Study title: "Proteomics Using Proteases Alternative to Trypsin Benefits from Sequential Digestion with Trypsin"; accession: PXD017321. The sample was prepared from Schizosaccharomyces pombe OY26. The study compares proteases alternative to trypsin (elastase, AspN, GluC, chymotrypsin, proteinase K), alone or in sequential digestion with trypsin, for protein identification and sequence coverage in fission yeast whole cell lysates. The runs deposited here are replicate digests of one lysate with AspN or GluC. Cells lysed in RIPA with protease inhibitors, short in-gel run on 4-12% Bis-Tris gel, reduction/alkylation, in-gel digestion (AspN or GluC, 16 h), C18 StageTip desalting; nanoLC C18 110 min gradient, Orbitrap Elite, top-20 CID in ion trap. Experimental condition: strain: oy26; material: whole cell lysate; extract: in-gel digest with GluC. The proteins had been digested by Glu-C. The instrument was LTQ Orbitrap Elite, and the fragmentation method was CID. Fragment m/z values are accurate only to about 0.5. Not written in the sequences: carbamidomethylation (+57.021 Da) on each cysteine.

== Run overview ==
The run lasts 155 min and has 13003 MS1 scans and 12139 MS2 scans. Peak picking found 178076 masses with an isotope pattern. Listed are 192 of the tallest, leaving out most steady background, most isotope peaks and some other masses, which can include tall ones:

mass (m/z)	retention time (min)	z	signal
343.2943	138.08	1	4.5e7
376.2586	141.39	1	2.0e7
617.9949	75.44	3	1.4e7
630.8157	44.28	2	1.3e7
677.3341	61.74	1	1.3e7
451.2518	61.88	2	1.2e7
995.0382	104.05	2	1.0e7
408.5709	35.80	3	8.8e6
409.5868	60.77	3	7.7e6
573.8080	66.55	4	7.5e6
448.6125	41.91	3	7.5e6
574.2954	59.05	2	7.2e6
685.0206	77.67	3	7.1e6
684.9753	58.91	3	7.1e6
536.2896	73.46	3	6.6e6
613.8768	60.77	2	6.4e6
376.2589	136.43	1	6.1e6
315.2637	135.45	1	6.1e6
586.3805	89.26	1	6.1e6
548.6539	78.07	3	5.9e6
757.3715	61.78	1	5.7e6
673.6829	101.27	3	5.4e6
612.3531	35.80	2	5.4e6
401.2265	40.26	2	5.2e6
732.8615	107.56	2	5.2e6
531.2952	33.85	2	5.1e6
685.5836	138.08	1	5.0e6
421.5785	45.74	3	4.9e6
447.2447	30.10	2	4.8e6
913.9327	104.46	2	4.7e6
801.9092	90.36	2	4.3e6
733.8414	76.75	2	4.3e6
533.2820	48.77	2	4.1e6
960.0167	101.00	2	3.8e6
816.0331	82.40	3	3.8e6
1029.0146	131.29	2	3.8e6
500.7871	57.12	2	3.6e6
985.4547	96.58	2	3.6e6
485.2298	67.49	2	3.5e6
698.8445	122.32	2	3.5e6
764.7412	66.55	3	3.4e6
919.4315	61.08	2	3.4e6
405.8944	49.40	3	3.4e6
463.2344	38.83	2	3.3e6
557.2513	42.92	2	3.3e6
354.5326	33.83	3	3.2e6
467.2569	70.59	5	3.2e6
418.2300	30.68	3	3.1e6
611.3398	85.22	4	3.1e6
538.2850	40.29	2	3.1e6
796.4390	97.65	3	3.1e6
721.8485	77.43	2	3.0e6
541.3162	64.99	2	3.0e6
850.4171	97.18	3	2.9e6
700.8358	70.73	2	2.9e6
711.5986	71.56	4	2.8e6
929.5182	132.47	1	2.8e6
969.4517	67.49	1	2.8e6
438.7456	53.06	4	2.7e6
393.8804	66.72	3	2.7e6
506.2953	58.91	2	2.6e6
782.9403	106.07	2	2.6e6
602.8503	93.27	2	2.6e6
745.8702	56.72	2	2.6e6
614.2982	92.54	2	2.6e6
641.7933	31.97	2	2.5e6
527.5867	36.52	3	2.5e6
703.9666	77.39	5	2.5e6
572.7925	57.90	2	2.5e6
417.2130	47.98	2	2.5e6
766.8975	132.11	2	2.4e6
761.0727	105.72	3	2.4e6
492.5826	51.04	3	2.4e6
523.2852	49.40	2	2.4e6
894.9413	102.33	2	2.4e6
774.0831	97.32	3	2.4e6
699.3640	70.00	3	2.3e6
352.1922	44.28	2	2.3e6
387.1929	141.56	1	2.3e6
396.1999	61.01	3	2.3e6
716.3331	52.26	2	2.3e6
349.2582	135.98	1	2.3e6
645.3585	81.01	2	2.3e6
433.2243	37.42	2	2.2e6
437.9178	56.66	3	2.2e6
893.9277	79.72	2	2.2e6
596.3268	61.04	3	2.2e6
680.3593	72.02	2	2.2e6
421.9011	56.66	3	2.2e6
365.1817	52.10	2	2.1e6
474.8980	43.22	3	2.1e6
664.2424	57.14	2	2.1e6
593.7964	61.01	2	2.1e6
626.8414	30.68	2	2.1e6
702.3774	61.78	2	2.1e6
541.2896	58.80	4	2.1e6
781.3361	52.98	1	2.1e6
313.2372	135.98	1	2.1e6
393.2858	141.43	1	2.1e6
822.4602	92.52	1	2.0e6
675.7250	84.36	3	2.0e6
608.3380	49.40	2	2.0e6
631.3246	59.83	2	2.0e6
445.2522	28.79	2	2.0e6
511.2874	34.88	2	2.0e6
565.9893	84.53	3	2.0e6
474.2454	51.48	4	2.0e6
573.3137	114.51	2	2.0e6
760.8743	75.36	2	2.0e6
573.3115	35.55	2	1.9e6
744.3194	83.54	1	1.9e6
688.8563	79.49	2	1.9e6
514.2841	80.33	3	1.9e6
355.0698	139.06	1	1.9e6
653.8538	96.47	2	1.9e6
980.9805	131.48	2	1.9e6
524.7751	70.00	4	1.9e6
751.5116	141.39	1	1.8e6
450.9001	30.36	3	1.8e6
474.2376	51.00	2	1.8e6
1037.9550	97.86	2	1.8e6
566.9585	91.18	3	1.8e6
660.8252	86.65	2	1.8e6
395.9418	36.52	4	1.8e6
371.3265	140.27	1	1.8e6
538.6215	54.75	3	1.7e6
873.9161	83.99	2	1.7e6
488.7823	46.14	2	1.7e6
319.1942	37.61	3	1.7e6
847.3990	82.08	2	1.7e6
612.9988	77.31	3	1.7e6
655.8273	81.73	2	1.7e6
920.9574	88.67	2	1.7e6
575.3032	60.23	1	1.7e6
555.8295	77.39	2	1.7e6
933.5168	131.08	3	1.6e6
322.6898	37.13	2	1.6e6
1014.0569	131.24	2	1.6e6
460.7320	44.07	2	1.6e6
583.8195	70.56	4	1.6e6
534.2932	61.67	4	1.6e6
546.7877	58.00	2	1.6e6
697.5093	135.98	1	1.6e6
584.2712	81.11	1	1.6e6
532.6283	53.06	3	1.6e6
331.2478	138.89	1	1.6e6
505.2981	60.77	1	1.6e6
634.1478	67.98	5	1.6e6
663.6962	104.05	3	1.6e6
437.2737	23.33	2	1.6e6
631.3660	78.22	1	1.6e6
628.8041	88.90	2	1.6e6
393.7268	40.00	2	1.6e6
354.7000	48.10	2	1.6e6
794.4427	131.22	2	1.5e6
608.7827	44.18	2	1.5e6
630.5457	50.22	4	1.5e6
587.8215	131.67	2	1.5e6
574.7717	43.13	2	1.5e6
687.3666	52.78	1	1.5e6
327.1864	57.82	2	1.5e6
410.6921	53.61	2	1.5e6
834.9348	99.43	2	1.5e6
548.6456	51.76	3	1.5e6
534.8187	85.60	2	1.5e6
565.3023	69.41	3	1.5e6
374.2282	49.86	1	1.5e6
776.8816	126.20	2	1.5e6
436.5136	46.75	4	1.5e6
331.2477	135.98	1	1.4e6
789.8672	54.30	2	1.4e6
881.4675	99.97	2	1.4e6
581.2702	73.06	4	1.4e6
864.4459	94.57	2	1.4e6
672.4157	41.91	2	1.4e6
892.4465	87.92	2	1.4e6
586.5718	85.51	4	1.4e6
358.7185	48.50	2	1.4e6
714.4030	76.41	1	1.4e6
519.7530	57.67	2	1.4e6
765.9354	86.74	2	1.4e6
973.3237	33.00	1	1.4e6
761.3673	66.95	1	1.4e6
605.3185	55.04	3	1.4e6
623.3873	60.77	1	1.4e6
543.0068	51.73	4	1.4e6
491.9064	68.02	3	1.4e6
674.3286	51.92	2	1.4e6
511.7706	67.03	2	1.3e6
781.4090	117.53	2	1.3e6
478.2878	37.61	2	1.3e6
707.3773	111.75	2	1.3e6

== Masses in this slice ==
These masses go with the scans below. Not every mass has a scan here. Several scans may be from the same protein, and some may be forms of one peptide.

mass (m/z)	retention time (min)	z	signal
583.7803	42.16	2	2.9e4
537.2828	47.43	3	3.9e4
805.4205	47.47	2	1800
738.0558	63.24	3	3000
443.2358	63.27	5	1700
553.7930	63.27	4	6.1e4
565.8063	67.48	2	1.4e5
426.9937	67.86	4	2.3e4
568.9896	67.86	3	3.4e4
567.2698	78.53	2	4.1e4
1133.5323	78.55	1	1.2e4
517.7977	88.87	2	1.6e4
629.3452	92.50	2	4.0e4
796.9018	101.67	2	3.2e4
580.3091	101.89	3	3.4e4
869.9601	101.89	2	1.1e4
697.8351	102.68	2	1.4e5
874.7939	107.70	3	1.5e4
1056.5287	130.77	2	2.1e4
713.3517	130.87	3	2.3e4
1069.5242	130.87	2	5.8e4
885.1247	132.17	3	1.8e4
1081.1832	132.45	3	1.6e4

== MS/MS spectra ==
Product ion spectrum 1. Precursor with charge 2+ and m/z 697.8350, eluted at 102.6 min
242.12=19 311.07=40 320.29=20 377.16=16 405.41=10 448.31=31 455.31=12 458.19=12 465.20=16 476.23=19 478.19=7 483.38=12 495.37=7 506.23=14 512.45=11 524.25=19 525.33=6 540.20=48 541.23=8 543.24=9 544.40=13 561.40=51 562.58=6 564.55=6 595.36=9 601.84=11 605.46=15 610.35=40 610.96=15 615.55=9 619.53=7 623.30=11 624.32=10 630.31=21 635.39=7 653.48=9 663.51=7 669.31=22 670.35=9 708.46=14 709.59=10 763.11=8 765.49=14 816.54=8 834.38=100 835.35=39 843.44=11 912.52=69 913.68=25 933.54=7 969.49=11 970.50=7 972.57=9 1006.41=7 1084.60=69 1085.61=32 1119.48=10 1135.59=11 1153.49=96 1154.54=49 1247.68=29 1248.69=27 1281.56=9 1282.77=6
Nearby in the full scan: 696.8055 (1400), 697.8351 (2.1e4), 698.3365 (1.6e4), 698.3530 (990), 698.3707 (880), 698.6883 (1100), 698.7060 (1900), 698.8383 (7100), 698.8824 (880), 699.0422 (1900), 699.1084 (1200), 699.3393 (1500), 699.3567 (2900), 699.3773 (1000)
Plausible peptides:
1. LKYGVFGFGDYE (99%)
Interpreted peaks: 311.07 -> y(2), 630.31 -> y(5), 834.38 -> y(7), 933.54 -> y(8), 1153.49 -> y(10), 1281.56 -> y(11), 242.12 -> b(2), 405.41 -> b(3), 561.40 -> b(5), 708.46 -> b(6), 765.49 -> b(7), 912.52 -> b(8), 969.49 -> b(9), 1084.60 -> b(10), 1247.68 -> b(11), 465.20 -> y(4)-H2O, 669.31 -> y(6)-H2O, 544.40 -> b(5)-NH3, 377.16 -> a(3), 562.58 -> b(5) 13C, 670.35 -> y(6)-H2O 13C, 835.35 -> y(7) 13C, 913.68 -> b(8) 13C, 970.50 -> b(9) 13C, 1085.61 -> b(10) 13C, 1154.54 -> y(10) 13C, 1248.69 -> b(11) 13C

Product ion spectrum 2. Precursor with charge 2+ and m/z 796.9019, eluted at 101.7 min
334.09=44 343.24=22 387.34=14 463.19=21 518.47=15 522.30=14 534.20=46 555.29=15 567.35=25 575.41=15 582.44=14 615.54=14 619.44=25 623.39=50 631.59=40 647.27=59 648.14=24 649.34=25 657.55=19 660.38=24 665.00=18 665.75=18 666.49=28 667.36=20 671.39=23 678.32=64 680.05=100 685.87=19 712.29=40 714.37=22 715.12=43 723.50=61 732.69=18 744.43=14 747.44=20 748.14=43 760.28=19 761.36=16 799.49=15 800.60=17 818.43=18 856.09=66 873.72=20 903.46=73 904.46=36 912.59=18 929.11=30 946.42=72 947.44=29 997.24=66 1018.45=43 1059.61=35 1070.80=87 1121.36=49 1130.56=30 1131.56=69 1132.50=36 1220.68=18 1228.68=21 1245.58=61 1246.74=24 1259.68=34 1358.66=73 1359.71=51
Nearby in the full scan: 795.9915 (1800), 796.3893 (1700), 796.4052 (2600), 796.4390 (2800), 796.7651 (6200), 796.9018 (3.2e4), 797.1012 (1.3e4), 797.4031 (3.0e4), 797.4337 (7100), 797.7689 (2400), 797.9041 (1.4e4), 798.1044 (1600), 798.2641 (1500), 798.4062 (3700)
Plausible peptides:
1. FWEAIKGADLNLSE (99%)
Interpreted peaks: 575.41 -> y(5), 761.36 -> y(7), 818.43 -> y(8), 946.42 -> y(9), 1059.61 -> y(10), 1130.56 -> y(11), 1259.68 -> y(12), 334.09 -> b(2), 463.19 -> b(3), 534.20 -> b(4), 647.27 -> b(5), 903.46 -> b(8), 1018.45 -> b(9), 1131.56 -> b(10), 1245.58 -> b(11), 623.39 -> b(11)(2+), 1358.66 -> b(12), 680.05 -> b(12)(2+), 747.44 -> a(6), 714.37 -> y(13)-H2O(2+) or b(13)-H2O(2+), 723.50 -> y(13)(2+) or b(13)(2+), 648.14 -> b(5) 13C, 904.46 -> b(8) 13C, 947.44 -> y(9) 13C, 1132.50 -> b(10) 13C, 1246.74 -> b(11) 13C, 1359.71 -> b(12) 13C

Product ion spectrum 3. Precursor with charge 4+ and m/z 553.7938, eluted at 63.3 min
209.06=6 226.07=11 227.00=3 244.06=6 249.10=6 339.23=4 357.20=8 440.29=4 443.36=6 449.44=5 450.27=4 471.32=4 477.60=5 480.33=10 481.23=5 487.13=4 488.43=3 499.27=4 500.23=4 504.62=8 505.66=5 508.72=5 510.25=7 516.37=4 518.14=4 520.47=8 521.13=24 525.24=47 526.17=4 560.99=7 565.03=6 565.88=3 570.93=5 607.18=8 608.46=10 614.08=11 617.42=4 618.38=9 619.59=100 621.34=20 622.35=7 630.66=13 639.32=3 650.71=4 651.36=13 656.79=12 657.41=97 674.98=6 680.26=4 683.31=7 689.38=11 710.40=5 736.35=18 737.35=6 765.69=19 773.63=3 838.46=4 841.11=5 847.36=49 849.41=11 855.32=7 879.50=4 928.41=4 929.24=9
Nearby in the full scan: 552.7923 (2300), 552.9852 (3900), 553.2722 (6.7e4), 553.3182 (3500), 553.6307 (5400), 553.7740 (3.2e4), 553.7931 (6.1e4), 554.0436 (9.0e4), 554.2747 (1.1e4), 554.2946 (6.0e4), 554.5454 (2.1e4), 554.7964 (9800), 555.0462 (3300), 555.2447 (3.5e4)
Plausible peptides:
1. DKIYYNRPGKQLDARFVE (99%)
Interpreted peaks: 621.34 -> y(5), 736.35 -> y(6), 849.41 -> y(7), 630.66 -> y(11)(2+), 765.69 -> y(13)(2+), 847.36 -> y(14)(2+), 619.59 -> y(15)(3+), 657.41 -> y(16)(3+), 244.06 -> b(2), 357.20 -> b(3), 683.31 -> b(5), 618.38 -> b(10)(2+), 689.38 -> b(17)(3+), 226.07 -> b(2)-H2O, 339.23 -> b(3)-H2O, 622.35 -> y(5) 13C, 737.35 -> y(6) 13C

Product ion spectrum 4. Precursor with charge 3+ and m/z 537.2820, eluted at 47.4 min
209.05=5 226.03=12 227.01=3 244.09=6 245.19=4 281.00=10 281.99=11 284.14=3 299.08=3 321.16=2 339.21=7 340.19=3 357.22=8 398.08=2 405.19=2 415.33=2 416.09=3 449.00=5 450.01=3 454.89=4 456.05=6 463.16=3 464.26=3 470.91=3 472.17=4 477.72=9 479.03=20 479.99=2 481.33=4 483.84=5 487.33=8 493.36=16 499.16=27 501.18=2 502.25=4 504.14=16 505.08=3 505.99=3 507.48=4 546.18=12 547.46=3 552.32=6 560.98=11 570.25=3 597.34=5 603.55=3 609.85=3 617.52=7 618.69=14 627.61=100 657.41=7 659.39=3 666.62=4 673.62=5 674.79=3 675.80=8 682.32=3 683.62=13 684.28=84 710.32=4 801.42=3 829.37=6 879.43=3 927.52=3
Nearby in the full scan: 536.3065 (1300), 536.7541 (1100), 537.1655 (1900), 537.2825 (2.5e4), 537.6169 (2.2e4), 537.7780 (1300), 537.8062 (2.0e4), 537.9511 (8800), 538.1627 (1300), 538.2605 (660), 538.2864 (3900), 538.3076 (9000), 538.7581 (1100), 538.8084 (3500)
Against scan 3, the neutral mass is about 602.32 Da lighter. Recurring here: scan 3's b(2) and b(3). Shifted by that mass, divided by the ion's charge: that scan's y(14)(2+) to 546.18 (y(9)(2+) here).
Plausible peptides:
1. DKIYYNRPGKQLD (99%)
Interpreted peaks: 281.00 -> y(5)(2+), 657.41 -> y(6), 927.52 -> y(8), 546.18 -> y(9)(2+), 627.61 -> y(10)(2+), 684.28 -> y(11)(2+), 499.16 -> y(12)(3+), 244.09 -> b(2), 357.22 -> b(3), 477.72 -> b(7)(2+), 226.03 -> b(2)-H2O, 339.21 -> b(3)-H2O, 502.25 -> b(4)-H2O, 618.69 -> b(10)(2+) or y(10)-H2O(2+)

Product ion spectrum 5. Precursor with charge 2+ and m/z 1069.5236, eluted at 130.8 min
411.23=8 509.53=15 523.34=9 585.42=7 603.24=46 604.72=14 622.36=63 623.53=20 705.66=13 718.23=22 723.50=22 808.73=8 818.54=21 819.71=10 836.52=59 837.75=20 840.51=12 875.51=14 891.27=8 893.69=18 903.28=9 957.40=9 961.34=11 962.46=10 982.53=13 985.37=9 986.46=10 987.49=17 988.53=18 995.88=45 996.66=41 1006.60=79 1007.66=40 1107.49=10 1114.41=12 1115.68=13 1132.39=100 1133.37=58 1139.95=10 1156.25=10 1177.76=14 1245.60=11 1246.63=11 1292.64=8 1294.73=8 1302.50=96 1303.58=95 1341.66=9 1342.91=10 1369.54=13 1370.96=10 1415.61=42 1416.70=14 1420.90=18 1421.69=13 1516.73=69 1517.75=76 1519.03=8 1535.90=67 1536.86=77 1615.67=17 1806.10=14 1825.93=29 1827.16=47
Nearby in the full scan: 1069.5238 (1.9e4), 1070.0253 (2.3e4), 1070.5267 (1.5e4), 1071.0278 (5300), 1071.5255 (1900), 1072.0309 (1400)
Plausible peptides:
1. LGAAPLVTLGLGNDQDPDGWE (99%)
Interpreted peaks: 603.24 -> y(5), 718.23 -> y(6), 961.34 -> y(8), 1132.39 -> y(10), 1245.60 -> y(11), 1302.50 -> y(12), 1415.61 -> y(13), 1516.73 -> y(14), 1615.67 -> y(15), 1825.93 -> y(17), 523.34 -> b(6), 622.36 -> b(7), 723.50 -> b(8), 836.52 -> b(9), 893.69 -> b(10), 1006.60 -> b(11), 1177.76 -> b(13), 1292.64 -> b(14), 1420.90 -> b(15), 1535.90 -> b(16), 585.42 -> y(5)-H2O, 1114.41 -> y(10)-H2O, 818.54 -> b(9)-H2O, 875.51 -> b(10)-H2O, 988.53 -> b(11)-H2O, 1517.75 -> b(16)-H2O, 808.73 -> a(9), 623.53 -> b(7) 13C, 819.71 -> b(9)-H2O 13C, 1007.66 -> b(11) 13C, 1133.37 -> y(10) 13C, 1246.63 -> y(11) 13C, 1303.58 -> y(12) 13C, 1416.70 -> y(13) 13C, 1536.86 -> b(16) 13C

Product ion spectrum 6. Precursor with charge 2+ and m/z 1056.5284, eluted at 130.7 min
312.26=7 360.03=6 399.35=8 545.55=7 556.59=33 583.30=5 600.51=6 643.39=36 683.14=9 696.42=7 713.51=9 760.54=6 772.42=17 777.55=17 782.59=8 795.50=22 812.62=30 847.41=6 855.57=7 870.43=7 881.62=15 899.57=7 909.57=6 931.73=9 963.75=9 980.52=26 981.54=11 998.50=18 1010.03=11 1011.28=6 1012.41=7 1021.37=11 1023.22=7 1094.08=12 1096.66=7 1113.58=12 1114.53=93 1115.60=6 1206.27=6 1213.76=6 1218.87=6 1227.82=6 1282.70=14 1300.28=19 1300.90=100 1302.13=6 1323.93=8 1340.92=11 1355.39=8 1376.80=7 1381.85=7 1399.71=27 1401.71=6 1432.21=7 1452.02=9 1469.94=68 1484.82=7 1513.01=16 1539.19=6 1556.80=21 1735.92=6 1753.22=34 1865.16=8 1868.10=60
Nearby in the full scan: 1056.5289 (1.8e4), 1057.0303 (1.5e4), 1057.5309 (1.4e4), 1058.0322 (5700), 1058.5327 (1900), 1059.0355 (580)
Plausible peptides:
1. VLSNWIVSVDNLESPVDPE (99%)
Interpreted peaks: 360.03 -> y(3), 556.59 -> y(5), 643.39 -> y(6), 772.42 -> y(7), 1114.53 -> y(10), 1213.76 -> y(11), 1300.90 -> y(12), 1399.71 -> y(13), 1513.01 -> y(14), 600.51 -> b(5), 713.51 -> b(6), 812.62 -> b(7), 899.57 -> b(8), 998.50 -> b(9), 1113.58 -> b(10), 1227.82 -> b(11), 1340.92 -> b(12), 1469.94 -> b(13), 1556.80 -> b(14), 1753.22 -> b(16), 1868.10 -> b(17), 1282.70 -> y(12)-H2O, 1381.85 -> y(13)-H2O, 583.30 -> b(5)-NH3, 696.42 -> b(6)-NH3, 795.50 -> b(7)-NH3, 881.62 -> b(8)-H2O, 980.52 -> b(9)-H2O, 1323.93 -> b(12)-NH3, 1452.02 -> b(13)-H2O, 1735.92 -> b(16)-NH3, 981.54 -> b(9)-H2O 13C, 1115.60 -> y(10) 13C

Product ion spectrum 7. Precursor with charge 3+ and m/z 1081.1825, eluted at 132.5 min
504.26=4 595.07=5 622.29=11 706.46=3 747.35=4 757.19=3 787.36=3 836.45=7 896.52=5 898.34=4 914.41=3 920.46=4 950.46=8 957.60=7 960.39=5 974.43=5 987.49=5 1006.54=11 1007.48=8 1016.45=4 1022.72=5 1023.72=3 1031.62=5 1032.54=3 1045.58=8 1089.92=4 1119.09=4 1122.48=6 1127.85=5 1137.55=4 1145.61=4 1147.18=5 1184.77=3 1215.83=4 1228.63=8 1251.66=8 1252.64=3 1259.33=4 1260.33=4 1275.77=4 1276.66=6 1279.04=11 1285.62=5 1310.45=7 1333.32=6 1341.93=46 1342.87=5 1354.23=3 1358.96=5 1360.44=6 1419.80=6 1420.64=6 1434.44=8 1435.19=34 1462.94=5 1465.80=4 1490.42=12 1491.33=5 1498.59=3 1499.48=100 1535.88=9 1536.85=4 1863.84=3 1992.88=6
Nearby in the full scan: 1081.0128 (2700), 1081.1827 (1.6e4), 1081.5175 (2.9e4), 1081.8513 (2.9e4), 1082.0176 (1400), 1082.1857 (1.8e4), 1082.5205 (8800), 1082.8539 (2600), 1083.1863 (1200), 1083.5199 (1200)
Relative to scan 5, the neutral mass is about 1103.49 Da heavier. The peaks in common include scan 5's b(7), b(9), b(11) and b(16).
Plausible peptides:
1. LGAAPLVTLGLGNDQDPDGWETAYNLWEPE (90%)
Interpreted peaks: 787.36 -> y(6), 950.46 -> y(7), 1122.48 -> y(9), 1251.66 -> y(10), 622.29 -> b(7), 836.45 -> b(9), 1006.54 -> b(11), 1535.88 -> b(16), 1341.93 -> b(26)(2+), 1435.19 -> b(27)(2+), 1499.48 -> b(28)(2+), 1045.58 -> b(12)-H2O, 1137.55 -> b(23)-H2O(2+), 1490.42 -> b(28)-H2O(2+), 1007.48 -> b(11) 13C, 1252.64 -> y(10) 13C, 1536.85 -> b(16) 13C

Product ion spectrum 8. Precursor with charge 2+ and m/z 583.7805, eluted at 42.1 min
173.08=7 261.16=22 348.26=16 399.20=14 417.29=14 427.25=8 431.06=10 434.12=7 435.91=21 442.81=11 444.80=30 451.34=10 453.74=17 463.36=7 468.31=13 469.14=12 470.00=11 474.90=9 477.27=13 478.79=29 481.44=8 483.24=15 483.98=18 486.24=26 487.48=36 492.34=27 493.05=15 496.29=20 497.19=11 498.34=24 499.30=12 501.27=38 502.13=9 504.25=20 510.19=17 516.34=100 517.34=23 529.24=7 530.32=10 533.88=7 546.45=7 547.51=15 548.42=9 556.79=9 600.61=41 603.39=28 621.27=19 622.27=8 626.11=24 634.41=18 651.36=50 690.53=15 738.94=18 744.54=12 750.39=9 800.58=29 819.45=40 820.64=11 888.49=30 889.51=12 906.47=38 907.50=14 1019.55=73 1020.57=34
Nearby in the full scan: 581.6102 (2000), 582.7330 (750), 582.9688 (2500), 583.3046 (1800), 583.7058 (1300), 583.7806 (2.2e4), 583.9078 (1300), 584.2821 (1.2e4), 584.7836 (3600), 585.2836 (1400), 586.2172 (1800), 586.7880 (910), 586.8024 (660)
Plausible peptides:
1. KNSSVSSESLE (99%)
Interpreted peaks: 261.16 -> y(2), 348.26 -> y(3), 477.27 -> y(4), 651.36 -> y(6), 750.39 -> y(7), 417.29 -> b(4), 516.34 -> b(5), 603.39 -> b(6), 690.53 -> b(7), 819.45 -> b(8), 906.47 -> b(9), 1019.55 -> b(10), 546.45 -> y(5)-H2O, 399.20 -> b(4)-H2O, 498.34 -> b(5)-H2O, 888.49 -> b(9)-H2O, 517.34 -> b(5) 13C, 820.64 -> b(8) 13C, 889.51 -> b(9)-H2O 13C, 907.50 -> b(9) 13C, 1020.57 -> b(10) 13C

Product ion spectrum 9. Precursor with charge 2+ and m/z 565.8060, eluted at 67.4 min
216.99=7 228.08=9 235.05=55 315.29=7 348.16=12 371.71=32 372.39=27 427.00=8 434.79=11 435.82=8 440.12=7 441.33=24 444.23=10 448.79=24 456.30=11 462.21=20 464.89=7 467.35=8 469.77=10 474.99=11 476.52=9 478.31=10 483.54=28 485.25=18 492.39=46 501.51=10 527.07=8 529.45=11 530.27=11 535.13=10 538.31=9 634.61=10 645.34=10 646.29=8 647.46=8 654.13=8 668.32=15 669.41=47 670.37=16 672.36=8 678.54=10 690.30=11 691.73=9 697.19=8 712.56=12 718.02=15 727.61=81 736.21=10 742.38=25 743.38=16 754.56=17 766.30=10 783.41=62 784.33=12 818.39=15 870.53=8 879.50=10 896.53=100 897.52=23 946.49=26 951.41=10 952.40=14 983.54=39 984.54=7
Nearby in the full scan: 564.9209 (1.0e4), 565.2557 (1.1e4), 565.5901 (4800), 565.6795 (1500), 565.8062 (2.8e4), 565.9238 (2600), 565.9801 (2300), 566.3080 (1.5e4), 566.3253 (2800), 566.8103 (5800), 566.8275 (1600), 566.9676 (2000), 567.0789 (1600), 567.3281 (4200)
Relative to scan 2, the neutral mass is about 462.19 Da lighter. Recurring here: that scan's y(8) and y(9). Moved by the same mass: scan 2's b(8) to 441.33 (b(5) here), b(10) to 669.41 (b(7) here), b(11) to 783.41 (b(8) here), b(12) to 896.53 (b(9) here).
Plausible peptides:
1. AIKGADLNLSE (99%)
Interpreted peaks: 235.05 -> y(2), 348.16 -> y(3), 462.21 -> y(4), 690.30 -> y(6), 818.39 -> y(8), 946.49 -> y(9), 441.33 -> b(5), 669.41 -> b(7), 783.41 -> b(8), 896.53 -> b(9), 983.54 -> b(10), 492.39 -> b(10)(2+), 216.99 -> y(2)-H2O, 444.23 -> y(4)-H2O, 672.36 -> y(6)-H2O, 464.89 -> y(9)-H2O(2+), 538.31 -> b(6)-H2O, 879.50 -> b(9)-NH3, 670.37 -> b(7) 13C, 784.33 -> b(8) 13C, 897.52 -> b(9) 13C, 984.54 -> b(10) 13C

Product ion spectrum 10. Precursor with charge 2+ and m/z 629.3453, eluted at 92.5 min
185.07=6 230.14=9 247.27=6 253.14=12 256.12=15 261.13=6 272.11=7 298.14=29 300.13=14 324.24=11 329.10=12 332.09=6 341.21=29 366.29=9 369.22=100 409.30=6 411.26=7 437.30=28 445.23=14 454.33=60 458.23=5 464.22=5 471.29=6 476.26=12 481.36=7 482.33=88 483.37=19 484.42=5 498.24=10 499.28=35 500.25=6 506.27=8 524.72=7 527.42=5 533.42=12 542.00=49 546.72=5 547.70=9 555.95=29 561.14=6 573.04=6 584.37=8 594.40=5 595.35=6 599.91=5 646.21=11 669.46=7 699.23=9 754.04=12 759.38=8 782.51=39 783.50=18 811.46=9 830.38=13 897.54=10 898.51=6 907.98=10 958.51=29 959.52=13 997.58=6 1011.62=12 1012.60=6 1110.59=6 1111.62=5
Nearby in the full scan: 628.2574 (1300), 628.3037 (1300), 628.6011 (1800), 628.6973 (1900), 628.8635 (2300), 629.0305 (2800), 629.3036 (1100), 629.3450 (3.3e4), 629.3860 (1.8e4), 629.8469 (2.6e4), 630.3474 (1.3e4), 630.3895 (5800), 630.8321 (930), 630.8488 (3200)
Plausible peptides:
1. LWKALGLDNVE (99%)
Interpreted peaks: 476.26 -> y(4), 646.21 -> y(6), 759.38 -> y(7), 830.38 -> y(8), 958.51 -> y(9), 300.13 -> b(2), 499.28 -> b(4), 669.46 -> b(6), 782.51 -> b(7), 897.54 -> b(8), 1011.62 -> b(9), 1110.59 -> b(10), 555.95 -> b(10)(2+), 458.23 -> y(4)-H2O, 411.26 -> b(3)-NH3, 481.36 -> b(4)-H2O, 482.33 -> b(4)-NH3, 594.40 -> b(5)-H2O, 595.35 -> b(5)-NH3, 272.11 -> a(2), 471.29 -> a(4), 584.37 -> a(5), 483.37 -> b(4)-NH3 13C, 500.25 -> b(4) 13C, 783.50 -> b(7) 13C, 898.51 -> b(8) 13C, 959.52 -> y(9) 13C, 1012.60 -> b(9) 13C, 1111.62 -> b(10) 13C

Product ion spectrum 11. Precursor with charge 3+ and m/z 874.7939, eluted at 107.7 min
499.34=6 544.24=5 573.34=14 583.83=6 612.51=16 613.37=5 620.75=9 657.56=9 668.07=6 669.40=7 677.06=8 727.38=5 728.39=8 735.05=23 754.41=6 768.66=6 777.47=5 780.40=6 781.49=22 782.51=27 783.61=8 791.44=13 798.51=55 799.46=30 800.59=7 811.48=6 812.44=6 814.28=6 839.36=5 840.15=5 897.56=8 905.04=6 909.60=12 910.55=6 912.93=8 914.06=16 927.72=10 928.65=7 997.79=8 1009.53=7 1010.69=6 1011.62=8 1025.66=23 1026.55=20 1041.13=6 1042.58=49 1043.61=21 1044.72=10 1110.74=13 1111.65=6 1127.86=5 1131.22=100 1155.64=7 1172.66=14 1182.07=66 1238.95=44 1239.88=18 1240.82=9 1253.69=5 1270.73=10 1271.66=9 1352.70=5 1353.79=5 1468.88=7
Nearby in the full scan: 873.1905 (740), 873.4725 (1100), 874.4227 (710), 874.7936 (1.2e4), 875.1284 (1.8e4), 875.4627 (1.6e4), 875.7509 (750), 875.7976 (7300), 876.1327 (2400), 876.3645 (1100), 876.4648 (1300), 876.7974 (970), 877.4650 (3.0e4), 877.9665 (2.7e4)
Compared with scan 10, this peptide measures about 1364.68 Da heavier. Recurring here: that scan's b(4), b(6), b(8), b(9) and b(10).
Plausible peptides:
1. LWKALGLDNVEIDIDEPKPITNE (99%)
Interpreted peaks: 573.34 -> y(5), 798.51 -> y(7), 927.72 -> y(8), 1042.58 -> y(9), 1155.64 -> y(10), 1270.73 -> y(11), 499.34 -> b(4), 612.51 -> b(5), 669.40 -> b(6), 897.56 -> b(8), 1011.62 -> b(9), 1110.74 -> b(10), 620.75 -> b(11)(2+), 677.06 -> b(12)(2+), 1025.66 -> b(18)(2+), 781.49 -> y(7)-NH3, 909.60 -> y(8)-H2O, 1253.69 -> y(11)-NH3, 668.07 -> b(12)-H2O(2+), 613.37 -> b(5) 13C, 799.46 -> y(7) 13C, 928.65 -> y(8) 13C, 1043.61 -> y(9) 13C, 1111.65 -> b(10) 13C, 1271.66 -> y(11) 13C

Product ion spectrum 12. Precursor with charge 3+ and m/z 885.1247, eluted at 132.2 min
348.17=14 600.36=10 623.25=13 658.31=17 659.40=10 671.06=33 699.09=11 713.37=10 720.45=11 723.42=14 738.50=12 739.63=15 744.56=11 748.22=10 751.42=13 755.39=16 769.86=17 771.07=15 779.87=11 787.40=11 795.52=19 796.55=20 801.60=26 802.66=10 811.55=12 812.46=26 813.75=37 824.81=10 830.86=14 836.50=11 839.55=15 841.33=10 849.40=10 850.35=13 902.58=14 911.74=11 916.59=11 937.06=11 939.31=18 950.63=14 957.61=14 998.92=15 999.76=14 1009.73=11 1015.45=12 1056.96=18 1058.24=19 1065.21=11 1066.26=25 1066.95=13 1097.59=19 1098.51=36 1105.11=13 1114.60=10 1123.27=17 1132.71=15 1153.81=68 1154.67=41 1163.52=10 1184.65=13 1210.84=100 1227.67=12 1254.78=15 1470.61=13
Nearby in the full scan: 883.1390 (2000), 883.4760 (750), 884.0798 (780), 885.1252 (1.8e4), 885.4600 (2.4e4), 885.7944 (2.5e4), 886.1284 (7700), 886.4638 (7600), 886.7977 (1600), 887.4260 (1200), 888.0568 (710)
Compared with scan 6, the neutral mass is about 541.31 Da heavier. Recurring here: scan 6's b(5), b(6), b(7) and b(11). Moved by the same mass: that scan's y(5) to 1097.59 (y(10) here), y(6) to 1184.65 (y(11) here).
Plausible peptides:
1. VLSNWIVSVDNLESPVDPELVISE (90%)
Interpreted peaks: 348.17 -> y(3), 1097.59 -> y(10), 1184.65 -> y(11), 600.36 -> b(5), 713.37 -> b(6), 812.46 -> b(7), 1227.67 -> b(11), 671.06 -> b(12)(2+), 1153.81 -> b(21)(2+), 795.52 -> b(7)-NH3

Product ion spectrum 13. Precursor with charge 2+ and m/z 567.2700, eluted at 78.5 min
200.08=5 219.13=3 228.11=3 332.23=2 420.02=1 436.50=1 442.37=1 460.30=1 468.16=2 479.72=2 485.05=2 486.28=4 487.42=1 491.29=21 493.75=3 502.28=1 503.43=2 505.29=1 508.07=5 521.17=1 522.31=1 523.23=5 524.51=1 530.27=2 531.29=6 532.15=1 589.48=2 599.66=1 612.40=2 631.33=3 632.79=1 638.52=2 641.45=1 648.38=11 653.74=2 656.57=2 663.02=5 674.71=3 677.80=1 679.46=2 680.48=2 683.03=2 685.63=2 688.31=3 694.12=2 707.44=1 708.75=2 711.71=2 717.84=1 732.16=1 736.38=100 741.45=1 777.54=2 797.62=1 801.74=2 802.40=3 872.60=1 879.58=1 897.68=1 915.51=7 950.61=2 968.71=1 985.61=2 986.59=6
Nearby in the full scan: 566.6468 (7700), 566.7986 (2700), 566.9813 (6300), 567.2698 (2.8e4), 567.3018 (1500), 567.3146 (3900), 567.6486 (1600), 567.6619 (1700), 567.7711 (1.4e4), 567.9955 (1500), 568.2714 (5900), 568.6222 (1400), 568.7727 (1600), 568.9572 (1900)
Plausible peptides:
1. GLADESTGALAE (90%)
Interpreted peaks: 219.13 -> y(2), 332.23 -> y(3), 648.38 -> y(7), 486.28 -> b(5), 802.40 -> b(9), 915.51 -> b(10), 986.59 -> b(11), 487.42 -> b(5) 13C

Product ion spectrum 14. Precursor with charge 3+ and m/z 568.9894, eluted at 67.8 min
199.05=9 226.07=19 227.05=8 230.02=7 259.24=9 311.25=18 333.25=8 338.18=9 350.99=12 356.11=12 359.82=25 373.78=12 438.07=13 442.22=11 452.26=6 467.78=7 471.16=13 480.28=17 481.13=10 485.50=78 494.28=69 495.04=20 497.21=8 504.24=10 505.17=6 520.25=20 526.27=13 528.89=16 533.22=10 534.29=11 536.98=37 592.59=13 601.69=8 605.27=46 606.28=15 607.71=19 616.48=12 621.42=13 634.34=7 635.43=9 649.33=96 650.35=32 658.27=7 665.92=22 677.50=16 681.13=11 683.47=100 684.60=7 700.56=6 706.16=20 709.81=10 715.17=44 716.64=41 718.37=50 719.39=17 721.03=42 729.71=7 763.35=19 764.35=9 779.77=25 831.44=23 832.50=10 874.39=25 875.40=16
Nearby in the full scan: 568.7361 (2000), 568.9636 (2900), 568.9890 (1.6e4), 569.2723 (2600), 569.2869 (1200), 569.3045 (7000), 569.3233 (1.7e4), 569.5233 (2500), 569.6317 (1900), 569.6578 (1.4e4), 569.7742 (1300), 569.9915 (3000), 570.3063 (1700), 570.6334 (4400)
Plausible peptides:
1. SERYLPKLITKVEE (99%)
Interpreted peaks: 504.24 -> y(4), 605.27 -> y(5), 718.37 -> y(6), 359.82 -> y(6)(2+), 831.44 -> y(7), 480.28 -> y(8)(2+), 528.89 -> y(9)(2+), 497.21 -> y(12)(3+), 649.33 -> b(5), 373.78 -> b(6)(2+), 874.39 -> b(7), 494.28 -> b(8)(2+), 715.17 -> b(12)(2+), 199.05 -> b(2)-H2O, 356.11 -> b(3)-NH3, 606.28 -> y(5) 13C, 650.35 -> b(5) 13C, 719.39 -> y(6) 13C, 832.50 -> y(7) 13C, 875.40 -> b(7) 13C

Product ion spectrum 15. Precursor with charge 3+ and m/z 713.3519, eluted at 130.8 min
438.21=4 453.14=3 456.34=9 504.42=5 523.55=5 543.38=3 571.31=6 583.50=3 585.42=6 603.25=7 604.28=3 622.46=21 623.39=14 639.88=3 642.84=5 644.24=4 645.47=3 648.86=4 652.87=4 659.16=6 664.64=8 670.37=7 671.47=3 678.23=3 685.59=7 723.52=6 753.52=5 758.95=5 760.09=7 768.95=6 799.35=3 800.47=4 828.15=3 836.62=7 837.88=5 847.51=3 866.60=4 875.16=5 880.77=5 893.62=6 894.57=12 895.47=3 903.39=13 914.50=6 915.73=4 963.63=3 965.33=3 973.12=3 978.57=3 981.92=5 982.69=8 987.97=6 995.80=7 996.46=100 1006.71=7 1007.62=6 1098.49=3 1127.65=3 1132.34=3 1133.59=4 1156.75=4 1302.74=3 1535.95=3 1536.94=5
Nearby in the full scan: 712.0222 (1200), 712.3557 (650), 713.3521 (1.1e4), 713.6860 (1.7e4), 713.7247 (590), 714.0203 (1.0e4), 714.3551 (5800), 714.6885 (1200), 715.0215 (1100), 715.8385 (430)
The same neutral mass as scan 5, at another charge and at about the same time. The peaks in common include scan 5's b(7), b(8), b(9), b(10), b(11), b(16), y(5) and y(12).
Plausible peptides:
1. LGAAPLVTLGLGNDQDPDGWE (90%)
Interpreted peaks: 603.25 -> y(5), 1302.74 -> y(12), 622.46 -> b(7), 723.52 -> b(8), 836.62 -> b(9), 893.62 -> b(10), 1006.71 -> b(11), 1535.95 -> b(16), 903.39 -> b(19)(2+), 996.46 -> b(20)(2+), 604.28 -> y(5) 13C, 1007.62 -> b(11) 13C

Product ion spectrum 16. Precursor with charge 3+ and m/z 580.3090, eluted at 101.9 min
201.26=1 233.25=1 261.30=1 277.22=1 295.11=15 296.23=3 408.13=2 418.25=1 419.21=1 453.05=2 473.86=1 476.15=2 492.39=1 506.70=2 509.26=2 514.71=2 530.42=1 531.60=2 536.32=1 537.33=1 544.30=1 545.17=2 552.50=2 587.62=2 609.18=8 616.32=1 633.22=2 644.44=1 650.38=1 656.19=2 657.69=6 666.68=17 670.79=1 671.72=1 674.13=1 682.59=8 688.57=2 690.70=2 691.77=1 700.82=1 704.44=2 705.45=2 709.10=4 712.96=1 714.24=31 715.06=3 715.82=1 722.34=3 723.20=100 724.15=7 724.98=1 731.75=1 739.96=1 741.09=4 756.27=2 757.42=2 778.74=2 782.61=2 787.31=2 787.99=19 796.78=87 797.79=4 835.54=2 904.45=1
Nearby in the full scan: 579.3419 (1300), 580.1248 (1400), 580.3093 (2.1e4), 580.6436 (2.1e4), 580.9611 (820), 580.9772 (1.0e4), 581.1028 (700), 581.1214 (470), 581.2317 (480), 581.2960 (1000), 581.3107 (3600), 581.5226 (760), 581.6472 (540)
Plausible peptides:
1. DIKQASNFLRGTIFE (99%)
Interpreted peaks: 295.11 -> y(2), 408.13 -> y(3), 722.34 -> y(6), 835.54 -> y(7), 453.05 -> b(8)(2+), 587.62 -> b(10)(2+), 666.68 -> b(12)(2+), 723.20 -> b(13)(2+), 796.78 -> b(14)(2+), 714.24 -> b(13)-H2O(2+) or b(13)-NH3(2+)

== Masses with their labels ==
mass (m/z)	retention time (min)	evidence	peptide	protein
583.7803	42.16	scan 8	KNSSVSSESLE	sir1
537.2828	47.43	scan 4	DKIYYNRPGKQLD	sir1
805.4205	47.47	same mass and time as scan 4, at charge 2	DKIYYNRPGKQLD	sir1
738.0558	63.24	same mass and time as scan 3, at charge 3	DKIYYNRPGKQLDARFVE	sir1
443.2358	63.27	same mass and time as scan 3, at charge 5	DKIYYNRPGKQLDARFVE	sir1
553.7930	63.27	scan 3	DKIYYNRPGKQLDARFVE	sir1
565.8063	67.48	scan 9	AIKGADLNLSE	sir1
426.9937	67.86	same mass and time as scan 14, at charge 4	SERYLPKLITKVEE	sir1
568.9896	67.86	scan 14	SERYLPKLITKVEE	sir1
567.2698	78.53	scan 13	GLADESTGALAE	sir1
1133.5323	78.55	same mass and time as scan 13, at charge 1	GLADESTGALAE	sir1
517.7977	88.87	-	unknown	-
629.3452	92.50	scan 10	LWKALGLDNVE	sir1
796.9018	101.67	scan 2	FWEAIKGADLNLSE	sir1
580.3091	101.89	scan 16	DIKQASNFLRGTIFE	sir1
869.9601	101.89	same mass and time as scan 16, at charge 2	DIKQASNFLRGTIFE	sir1
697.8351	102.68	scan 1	LKYGVFGFGDYE	sir1
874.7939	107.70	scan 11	LWKALGLDNVEIDIDEPKPITNE	sir1
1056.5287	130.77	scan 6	VLSNWIVSVDNLESPVDPE	sir1
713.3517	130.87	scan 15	LGAAPLVTLGLGNDQDPDGWE	sir1
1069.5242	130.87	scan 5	LGAAPLVTLGLGNDQDPDGWE	sir1
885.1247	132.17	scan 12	VLSNWIVSVDNLESPVDPELVISE	sir1
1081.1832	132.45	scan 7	LGAAPLVTLGLGNDQDPDGWETAYNLWEPE	sir1

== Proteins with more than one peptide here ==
- Scans 1, 2, 3, 4, 5, 6, 7, 8, 9, 10, 11, 12, 13, 14, 15 and 16: 15 peptides of Sulfite reductase [NADPH] subunit beta (sir1, Q1K9C2). These scans cover residues 465-499, 795-820, 827-924 and 1341-1354 of its 1473 residues.